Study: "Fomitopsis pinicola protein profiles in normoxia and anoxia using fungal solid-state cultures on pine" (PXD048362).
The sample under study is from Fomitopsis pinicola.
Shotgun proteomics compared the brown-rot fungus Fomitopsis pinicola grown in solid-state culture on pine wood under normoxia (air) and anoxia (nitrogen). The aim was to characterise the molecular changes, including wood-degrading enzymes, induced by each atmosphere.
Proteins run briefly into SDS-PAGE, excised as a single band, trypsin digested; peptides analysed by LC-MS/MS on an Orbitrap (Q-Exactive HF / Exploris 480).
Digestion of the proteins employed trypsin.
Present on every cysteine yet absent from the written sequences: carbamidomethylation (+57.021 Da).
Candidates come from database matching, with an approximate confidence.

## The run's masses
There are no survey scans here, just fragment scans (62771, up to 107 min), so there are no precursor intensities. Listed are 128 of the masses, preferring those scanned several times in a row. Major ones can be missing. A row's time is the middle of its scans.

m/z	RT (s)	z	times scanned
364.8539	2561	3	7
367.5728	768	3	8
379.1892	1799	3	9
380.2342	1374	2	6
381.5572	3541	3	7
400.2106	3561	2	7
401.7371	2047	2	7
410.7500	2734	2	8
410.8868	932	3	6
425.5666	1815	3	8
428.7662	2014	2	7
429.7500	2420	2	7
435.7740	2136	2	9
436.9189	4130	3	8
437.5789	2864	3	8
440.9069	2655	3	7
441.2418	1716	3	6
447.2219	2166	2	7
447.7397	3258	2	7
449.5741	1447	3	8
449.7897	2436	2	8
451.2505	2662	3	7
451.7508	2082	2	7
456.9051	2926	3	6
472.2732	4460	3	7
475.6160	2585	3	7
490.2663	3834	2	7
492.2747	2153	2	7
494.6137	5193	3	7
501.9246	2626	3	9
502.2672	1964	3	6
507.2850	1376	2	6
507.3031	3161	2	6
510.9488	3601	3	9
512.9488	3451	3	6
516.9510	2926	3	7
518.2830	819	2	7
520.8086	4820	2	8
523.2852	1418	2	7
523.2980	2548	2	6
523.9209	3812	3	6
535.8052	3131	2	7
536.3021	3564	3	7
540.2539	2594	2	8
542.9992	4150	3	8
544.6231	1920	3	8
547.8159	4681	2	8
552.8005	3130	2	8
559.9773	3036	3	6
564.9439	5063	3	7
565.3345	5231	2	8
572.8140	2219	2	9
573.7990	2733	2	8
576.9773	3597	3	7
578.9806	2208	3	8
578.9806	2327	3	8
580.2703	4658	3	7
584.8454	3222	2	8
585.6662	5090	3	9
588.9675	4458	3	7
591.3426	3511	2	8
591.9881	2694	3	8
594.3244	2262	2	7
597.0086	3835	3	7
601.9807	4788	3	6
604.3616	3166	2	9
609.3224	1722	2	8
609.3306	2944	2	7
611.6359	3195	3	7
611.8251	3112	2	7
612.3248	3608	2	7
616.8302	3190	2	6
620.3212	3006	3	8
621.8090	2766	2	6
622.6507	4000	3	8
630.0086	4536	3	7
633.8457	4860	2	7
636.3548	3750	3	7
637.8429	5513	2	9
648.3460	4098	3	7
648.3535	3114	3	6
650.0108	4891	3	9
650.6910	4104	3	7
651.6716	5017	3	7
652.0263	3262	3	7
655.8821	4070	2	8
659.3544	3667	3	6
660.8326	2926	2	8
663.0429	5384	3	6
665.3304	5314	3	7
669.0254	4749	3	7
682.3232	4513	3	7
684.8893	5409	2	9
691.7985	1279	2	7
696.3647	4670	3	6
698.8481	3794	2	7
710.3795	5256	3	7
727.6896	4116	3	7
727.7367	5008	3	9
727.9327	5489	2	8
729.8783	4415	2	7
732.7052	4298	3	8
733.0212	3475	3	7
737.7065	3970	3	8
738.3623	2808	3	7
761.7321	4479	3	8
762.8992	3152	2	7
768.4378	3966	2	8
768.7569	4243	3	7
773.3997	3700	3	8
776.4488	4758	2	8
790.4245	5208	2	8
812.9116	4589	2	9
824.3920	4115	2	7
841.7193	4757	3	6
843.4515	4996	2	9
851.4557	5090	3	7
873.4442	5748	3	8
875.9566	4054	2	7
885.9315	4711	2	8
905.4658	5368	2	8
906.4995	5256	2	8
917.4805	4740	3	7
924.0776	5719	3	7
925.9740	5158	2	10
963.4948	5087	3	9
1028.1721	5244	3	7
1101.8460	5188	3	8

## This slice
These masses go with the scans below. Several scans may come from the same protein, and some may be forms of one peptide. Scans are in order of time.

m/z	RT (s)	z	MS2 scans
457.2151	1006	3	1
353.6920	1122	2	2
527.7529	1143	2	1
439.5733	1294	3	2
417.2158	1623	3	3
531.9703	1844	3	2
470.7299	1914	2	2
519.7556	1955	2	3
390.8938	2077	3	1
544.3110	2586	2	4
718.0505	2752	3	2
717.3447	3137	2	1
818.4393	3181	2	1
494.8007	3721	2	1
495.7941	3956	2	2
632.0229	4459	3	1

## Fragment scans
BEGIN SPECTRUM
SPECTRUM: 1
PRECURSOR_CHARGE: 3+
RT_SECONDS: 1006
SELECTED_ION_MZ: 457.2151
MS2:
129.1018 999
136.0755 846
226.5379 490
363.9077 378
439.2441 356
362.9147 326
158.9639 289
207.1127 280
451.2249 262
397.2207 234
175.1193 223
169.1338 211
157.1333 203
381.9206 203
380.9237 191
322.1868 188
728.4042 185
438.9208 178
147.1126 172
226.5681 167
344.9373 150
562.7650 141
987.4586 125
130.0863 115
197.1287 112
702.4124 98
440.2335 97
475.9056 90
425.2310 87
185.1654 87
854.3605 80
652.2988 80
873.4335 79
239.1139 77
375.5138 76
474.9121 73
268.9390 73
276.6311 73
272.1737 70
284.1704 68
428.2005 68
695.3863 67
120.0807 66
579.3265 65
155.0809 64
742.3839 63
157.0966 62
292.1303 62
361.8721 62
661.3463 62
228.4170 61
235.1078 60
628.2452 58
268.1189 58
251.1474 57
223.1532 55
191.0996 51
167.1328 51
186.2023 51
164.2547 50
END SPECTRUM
Explained peaks:
175.1193 y1 +R
322.1868 y2 +F
451.2249 y3 +E
579.3265 y4 +K
742.3839 y5 +Y
873.4335 y6 +M
987.4586 y7 +N
562.7650 y8^2 +H
375.5138 y8^3
428.2005 y10^3 +GT
628.2452 b6
120.0807 imm(F)
136.0755 imm(Y)
Ranked matches:
* SGTHNMYKEFR (99%)

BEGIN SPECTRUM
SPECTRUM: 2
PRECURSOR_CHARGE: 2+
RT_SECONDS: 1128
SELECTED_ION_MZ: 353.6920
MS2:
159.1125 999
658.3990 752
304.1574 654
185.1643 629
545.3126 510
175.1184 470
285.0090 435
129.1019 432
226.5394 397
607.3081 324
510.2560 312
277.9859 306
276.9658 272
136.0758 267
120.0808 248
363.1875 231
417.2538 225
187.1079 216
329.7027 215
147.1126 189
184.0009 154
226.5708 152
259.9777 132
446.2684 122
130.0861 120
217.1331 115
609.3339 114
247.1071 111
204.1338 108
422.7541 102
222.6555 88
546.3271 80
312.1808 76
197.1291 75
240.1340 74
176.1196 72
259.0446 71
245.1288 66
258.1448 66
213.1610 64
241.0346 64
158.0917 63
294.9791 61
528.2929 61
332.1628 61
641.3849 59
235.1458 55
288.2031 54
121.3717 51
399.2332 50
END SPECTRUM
Explained peaks: nothing assigned
Ranked matches: no confident match

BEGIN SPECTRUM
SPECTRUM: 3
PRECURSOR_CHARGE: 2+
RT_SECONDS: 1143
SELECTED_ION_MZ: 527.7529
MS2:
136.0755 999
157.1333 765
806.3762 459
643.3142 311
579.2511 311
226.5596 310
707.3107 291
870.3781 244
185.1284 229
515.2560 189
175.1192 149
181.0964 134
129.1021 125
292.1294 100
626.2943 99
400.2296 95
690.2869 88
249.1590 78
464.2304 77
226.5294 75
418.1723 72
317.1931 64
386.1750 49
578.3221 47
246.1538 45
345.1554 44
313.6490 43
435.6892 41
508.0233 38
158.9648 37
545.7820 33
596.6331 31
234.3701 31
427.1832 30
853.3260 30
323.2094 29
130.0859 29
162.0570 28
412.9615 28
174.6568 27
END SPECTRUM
Explained peaks:
175.1192 y1 +R
246.1538 y2 +A
317.1931 y3 +A
464.2304 y4 +M[Oxidation]
579.2511 y5 +D
707.3107 y6 +Q
870.3781 y7 +Y
435.6892 y7^2
185.1284 b2 +AL
400.2296 y4-CH4SO
515.2560 y5-CH4SO
643.3142 y6-CH4SO
690.2869 y6-NH3
345.1554 y6-H2O^2
806.3762 y7-CH4SO
427.1832 y7-NH3^2
157.1333 a2
292.1294 internal-YQ
136.0755 imm(Y)
Ranked matches:
* ALYQDM[Oxidation]AAR (99%)

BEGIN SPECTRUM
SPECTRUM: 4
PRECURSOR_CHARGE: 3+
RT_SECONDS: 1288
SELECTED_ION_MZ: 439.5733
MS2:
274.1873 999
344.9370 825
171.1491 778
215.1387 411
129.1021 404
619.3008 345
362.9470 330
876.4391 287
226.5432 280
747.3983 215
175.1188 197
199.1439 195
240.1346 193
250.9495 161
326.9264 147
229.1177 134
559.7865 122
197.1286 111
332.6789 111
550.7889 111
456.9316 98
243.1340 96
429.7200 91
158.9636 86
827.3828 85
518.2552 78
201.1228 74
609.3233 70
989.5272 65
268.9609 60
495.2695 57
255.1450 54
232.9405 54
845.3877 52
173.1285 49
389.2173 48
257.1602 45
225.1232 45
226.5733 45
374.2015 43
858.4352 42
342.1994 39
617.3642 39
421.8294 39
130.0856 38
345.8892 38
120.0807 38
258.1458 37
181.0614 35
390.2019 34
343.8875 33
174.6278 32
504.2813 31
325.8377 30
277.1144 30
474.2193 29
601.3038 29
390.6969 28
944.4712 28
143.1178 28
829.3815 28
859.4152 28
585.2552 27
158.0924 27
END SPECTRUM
Explained peaks:
175.1188 y1 +R
274.1873 y2 +V
389.2173 y3 +D
518.2552 y4 +E
619.3008 y5 +T
747.3983 y6 +K
374.2015 y6^2
876.4391 y7 +E
989.5272 y8 +I
495.2695 y8^2
559.7865 y9^2 +E
609.3233 y10^2 +V
199.1439 b2 +VV
158.0924 y1-NH3
257.1602 y2-NH3
858.4352 y7-H2O
859.4152 y7-NH3
429.7200 y7-H2O^2
550.7889 y9-H2O^2
171.1491 a2
201.1228 internal-VE-CO
215.1387 internal-EI-CO
225.1232 internal-EI-H2O
229.1177 internal-VE
240.1346 internal-EK-H2O
243.1340 internal-EI
258.1458 internal-EK
342.1994 internal-VEI
474.2193 internal-KTED
Ranked matches:
* VVEIEKTEDVR (99%)

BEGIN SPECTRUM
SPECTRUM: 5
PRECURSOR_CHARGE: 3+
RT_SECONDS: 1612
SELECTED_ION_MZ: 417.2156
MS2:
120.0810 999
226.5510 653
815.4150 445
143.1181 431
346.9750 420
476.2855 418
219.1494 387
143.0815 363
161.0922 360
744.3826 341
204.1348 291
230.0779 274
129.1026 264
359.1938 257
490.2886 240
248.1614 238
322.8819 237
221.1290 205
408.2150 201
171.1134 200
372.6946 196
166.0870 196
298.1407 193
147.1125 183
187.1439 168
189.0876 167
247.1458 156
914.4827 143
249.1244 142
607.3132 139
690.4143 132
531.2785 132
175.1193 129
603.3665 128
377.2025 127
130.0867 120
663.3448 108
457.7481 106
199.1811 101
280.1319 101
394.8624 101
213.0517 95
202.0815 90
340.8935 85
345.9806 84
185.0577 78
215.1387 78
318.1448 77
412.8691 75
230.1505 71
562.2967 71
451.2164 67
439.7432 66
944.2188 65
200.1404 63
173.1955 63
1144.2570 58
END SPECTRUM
Explained peaks:
166.0870 y1 +F
451.2164 y4 +PST
607.3132 y5 +R
744.3826 y6 +H
372.6946 y6^2
815.4150 y7 +A
408.2150 y7^2
914.4827 y8 +V
457.7481 y8^2
531.2785 y9^2 +F
189.0876 b2 +ST
249.1244 y2-H2O
318.1448 b3-H2O
439.7432 b8-H2O^2
161.0922 a2
120.0810 imm(F)
Ranked matches:
* STFVAHRPSTF (99%)

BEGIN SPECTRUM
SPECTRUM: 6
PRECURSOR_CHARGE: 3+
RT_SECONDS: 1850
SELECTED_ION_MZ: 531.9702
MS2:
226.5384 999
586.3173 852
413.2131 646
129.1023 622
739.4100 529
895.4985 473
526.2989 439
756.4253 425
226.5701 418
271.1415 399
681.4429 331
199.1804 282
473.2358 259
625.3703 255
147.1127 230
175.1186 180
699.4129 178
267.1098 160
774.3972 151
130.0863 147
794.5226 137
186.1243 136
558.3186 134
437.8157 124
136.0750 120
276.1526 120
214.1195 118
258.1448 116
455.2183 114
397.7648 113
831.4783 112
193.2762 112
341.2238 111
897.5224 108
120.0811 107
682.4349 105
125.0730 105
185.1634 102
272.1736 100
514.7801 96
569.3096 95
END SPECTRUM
Explained peaks:
147.1127 y1 +K
276.1526 y2 +E
413.2131 y3 +H
526.2989 y4 +I
625.3703 y5 +V
739.4100 y6 +N
895.4985 y8 +GV
473.2358 b5
586.3173 b6 +I
756.4253 b8 +IG
129.1023 y1-H2O
130.0863 y1-NH3
258.1448 y2-H2O
186.1243 internal-VN-CO
214.1195 internal-VN
267.1098 internal-HE
271.1415 internal-GVN
Ranked matches:
* KASGEIIGVNVIHEK (99%)

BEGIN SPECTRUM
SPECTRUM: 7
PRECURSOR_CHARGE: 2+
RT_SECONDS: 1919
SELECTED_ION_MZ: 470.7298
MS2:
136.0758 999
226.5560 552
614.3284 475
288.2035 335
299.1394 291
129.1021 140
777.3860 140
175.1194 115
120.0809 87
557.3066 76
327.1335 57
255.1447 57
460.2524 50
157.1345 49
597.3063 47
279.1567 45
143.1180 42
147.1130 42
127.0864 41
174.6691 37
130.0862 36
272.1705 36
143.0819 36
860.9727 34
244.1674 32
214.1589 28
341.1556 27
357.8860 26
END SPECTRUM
Explained peaks:
175.1194 y1 +R
288.2035 y2 +I
460.2524 y4 +GD
557.3066 y5 +P
279.1567 y5^2
614.3284 y6 +G
777.3860 y7 +Y
327.1335 b2 +YY
597.3063 y6-NH3
299.1394 a2
136.0758 imm(Y)
Ranked matches:
* YYGPGDIR (99%)

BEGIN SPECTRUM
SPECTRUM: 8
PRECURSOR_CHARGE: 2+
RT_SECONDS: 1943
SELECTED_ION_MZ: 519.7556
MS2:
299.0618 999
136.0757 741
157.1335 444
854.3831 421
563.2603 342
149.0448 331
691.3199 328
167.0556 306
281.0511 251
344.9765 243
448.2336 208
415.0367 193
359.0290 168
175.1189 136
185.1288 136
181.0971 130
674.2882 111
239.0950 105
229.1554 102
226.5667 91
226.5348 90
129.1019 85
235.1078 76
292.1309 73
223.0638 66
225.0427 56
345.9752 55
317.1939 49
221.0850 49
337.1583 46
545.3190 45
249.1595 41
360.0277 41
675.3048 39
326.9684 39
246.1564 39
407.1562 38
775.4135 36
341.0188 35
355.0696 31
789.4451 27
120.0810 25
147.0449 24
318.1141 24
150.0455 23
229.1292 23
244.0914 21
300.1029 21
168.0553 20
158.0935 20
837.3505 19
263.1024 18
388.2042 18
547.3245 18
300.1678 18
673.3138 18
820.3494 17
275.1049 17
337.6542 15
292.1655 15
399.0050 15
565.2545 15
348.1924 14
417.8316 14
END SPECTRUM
Relative to scan 3, the neutral mass is about 15.99 Da lighter. The peaks in common include that scan's b2, y1, y2 and y3. Shifted by that mass: that scan's y4 to 448.2336, y5 to 563.2603, y6 to 691.3199, y7 to 854.3831.
Explained peaks:
175.1189 y1 +R
246.1564 y2 +A
317.1939 y3 +A
448.2336 y4 +M
563.2603 y5 +D
691.3199 y6 +Q
854.3831 y7 +Y
185.1288 b2 +AL
348.1924 b3 +Y
158.0935 y1-NH3
229.1292 y2-NH3
300.1678 y3-NH3
673.3138 y6-H2O
674.2882 y6-NH3
337.1583 y6-H2O^2
337.6542 y6-NH3^2
837.3505 y7-NH3
157.1335 a2
244.0914 internal-QD
292.1309 internal-YQ
318.1141 internal-DMA
407.1562 internal-YQD
136.0757 imm(Y)
Ranked matches:
* ALYQDMAAR (99%)

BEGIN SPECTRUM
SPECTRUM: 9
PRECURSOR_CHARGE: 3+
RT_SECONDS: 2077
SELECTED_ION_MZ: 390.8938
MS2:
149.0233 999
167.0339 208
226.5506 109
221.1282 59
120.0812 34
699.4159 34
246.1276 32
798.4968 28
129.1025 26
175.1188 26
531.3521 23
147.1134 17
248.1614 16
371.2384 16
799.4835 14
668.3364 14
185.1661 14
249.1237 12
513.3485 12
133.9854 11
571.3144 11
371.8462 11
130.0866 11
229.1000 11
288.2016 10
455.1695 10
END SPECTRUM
Explained peaks:
147.1134 y1 +K
513.3485 y4 +LRP
699.4159 y6 +GE
798.4968 y7 +V
129.1025 y1-H2O
130.0866 y1-NH3
Ranked matches:
* VCIVGELRPK (90%)

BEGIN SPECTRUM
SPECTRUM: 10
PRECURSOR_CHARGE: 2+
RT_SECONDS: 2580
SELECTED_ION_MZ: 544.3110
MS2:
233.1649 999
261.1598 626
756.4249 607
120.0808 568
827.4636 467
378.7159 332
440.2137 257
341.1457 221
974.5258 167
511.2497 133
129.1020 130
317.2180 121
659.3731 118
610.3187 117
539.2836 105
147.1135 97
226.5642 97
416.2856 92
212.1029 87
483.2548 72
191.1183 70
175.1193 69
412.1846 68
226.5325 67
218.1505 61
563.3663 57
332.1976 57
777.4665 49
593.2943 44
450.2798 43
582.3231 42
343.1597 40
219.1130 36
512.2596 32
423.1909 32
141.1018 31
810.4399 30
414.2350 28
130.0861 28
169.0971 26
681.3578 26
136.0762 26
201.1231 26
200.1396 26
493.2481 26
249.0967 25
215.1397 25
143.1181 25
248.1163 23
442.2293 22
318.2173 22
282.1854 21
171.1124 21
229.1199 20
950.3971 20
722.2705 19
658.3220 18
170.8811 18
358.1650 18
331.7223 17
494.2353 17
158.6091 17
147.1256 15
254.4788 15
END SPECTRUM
Explained peaks:
147.1135 y1 +K
218.1505 y2 +A
317.2180 y3 +V
416.2856 y4 +V
659.3731 y6 +NE
756.4249 y7 +P
378.7159 y7^2
827.4636 y8 +A
414.2350 y8^2
974.5258 y9 +F
261.1598 b2 +IF
332.1976 b3 +A
129.1020 y1-H2O
130.0861 y1-NH3
200.1396 y2-H2O
201.1231 y2-NH3
810.4399 y8-NH3
233.1649 a2
141.1018 internal-AP-CO
143.1181 internal-VA-CO
169.0971 internal-AP
171.1124 internal-VA
191.1183 internal-FA-CO
212.1029 internal-PN
219.1130 internal-FA
229.1199 internal-EV
341.1457 internal-PNE
343.1597 internal-NEV
412.1846 internal-APNE
440.2137 internal-PNEV
442.2293 internal-NEVV
539.2836 internal-PNEVV
610.3187 internal-PNEVVA
120.0808 imm(F)
Ranked matches:
* IFAPNEVVAK (99%)

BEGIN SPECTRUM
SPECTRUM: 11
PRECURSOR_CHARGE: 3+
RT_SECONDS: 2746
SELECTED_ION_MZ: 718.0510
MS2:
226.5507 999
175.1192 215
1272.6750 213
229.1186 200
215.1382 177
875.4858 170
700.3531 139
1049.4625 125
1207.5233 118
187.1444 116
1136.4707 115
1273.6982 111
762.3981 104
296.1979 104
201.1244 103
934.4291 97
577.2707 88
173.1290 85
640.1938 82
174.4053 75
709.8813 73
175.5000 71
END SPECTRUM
Explained peaks: nothing assigned
Ranked matches: no confident match

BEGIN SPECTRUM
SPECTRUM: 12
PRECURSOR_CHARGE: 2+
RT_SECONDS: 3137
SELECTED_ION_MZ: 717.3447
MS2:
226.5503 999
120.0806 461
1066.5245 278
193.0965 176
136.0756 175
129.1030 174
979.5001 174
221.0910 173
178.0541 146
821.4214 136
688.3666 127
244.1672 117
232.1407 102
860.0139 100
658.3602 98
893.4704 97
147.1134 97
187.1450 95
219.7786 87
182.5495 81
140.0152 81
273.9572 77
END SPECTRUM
Explained peaks:
232.1407 y2 +GR
658.3602 y6
821.4214 y7 +Y
979.5001 y9 +GT
1066.5245 y10 +S
221.0910 b2 +GY
193.0965 a2
120.0806 imm(F)
136.0756 imm(Y)
Ranked matches:
* GYFSGTYNAIQGR (99%)

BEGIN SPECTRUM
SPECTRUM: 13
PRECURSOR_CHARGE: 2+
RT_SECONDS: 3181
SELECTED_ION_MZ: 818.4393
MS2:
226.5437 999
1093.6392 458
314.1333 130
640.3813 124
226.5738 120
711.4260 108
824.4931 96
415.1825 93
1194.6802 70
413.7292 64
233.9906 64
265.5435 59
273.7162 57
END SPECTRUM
Explained peaks:
640.3813 y6
711.4260 y7 +A
824.4931 y8 +I
1093.6392 y11 +PAT
1194.6802 y12 +T
314.1333 internal-PTD
415.1825 internal-PTDT
Ranked matches:
* GAPTDTPATIAPLAPSR (90%)

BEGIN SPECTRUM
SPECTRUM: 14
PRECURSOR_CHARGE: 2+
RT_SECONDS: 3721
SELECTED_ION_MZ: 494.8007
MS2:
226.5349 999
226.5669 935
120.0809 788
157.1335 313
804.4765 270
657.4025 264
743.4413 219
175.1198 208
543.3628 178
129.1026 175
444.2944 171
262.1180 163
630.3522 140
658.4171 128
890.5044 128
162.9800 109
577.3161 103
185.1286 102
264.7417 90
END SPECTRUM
Explained peaks:
175.1198 y1 +R
444.2944 y4 +VVA
543.3628 y5 +V
657.4025 y6 +N
804.4765 y7 +F
185.1286 b2 +AL
743.4413 b7
157.1335 a2
262.1180 internal-FN
120.0809 imm(F)
Ranked matches:
* ALFNVVVAR (99%)

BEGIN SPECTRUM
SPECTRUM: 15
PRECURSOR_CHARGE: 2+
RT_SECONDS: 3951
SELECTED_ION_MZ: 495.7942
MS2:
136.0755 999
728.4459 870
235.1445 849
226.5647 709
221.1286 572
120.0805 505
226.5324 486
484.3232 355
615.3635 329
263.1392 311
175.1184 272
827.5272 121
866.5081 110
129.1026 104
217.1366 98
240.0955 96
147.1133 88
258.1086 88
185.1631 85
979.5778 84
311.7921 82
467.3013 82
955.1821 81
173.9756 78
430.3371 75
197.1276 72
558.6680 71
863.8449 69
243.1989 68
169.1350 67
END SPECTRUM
Explained peaks: nothing assigned
Ranked matches: unidentified

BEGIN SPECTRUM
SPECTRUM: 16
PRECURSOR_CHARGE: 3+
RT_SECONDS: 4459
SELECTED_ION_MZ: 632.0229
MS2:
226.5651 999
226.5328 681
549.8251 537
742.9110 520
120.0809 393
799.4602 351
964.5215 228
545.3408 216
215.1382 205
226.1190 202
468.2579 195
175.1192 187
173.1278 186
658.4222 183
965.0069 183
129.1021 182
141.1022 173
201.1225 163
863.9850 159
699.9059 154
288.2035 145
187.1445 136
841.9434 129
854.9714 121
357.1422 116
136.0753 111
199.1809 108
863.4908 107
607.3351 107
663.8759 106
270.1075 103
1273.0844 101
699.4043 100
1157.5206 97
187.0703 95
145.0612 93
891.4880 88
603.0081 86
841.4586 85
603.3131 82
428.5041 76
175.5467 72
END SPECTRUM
Explained peaks:
175.1192 y1 +R
288.2035 y2 +L
549.8251 y9^2
607.3351 y10^2 +D
663.8759 y11^2 +I
699.4043 y12^2 +A
742.9110 y13^2 +S
799.4602 y14^2 +L
863.4908 y15^2 +Q
964.5215 b10
854.9714 y15-NH3^2
141.1022 a2
120.0809 imm(F)
699.9059 y12^2 M+1
863.9850 y15^2 M+1
Ranked matches:
* APQLSAIDAPLFRPELR (99%)

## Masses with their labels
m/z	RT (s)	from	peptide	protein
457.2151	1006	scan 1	SGTHNMYKEFR	60S ribosomal protein L20 (S8DZB2)
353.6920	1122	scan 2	unassigned	-
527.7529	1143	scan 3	ALYQDM[Oxidation]AAR	60S ribosomal protein L20 (S8DZB2)
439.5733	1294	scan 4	VVEIEKTEDVR	60S ribosomal protein L20 (S8DZB2)
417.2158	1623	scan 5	STFVAHRPSTF	60S ribosomal protein L20 (S8DZB2)
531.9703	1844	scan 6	KASGEIIGVNVIHEK	60S ribosomal protein L20 (S8DZB2)
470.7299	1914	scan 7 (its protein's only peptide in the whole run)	YYGPGDIR	Alcohol dehydrogenase GroES domain protein (A0A165QDL8) (rests on one peptide)
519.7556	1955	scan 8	ALYQDMAAR	60S ribosomal protein L20 (S8DZB2)
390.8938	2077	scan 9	VCIVGELRPK	Oxysterol-binding protein (S8DZT2)
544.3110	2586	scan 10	IFAPNEVVAK	60S ribosomal protein L20 (S8DZB2)
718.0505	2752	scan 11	unassigned	-
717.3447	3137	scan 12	GYFSGTYNAIQGR	Oxysterol-binding protein (S8DZT2)
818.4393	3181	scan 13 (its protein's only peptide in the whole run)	GAPTDTPATIAPLAPSR	Microtubule binding protein (S8DQH4) (rests on one peptide)
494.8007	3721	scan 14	ALFNVVVAR	DNA damage-binding protein 1 (A0A165N7W8)
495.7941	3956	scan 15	unassigned	-
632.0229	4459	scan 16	APQLSAIDAPLFRPELR	DNA damage-binding protein 1 (A0A165N7W8)

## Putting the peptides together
- Scans 1, 3, 4, 5, 6, 8 and 10: 6 peptides of 60S ribosomal protein L20 (FOMPIDRAFT_1025390, S8DZB2, Fomitopsis schrenkii). These scans cover residues 28-37, 52-66, 84-94, 104-112, 125-135 and 160-170 of its 170 residues.
- Scans 9 and 12: 2 peptides of Oxysterol-binding protein (FOMPIDRAFT_1024777, S8DZT2, Fomitopsis schrenkii). These scans cover residues 168-177 and 250-262 of its 406 residues.
- Scans 14 and 16: 2 peptides of DNA damage-binding protein 1 (DAEQUDRAFT_714689, A0A165N7W8, Daedalea quercina). These scans cover residues 42-50 and 186-202 of its 1437 residues.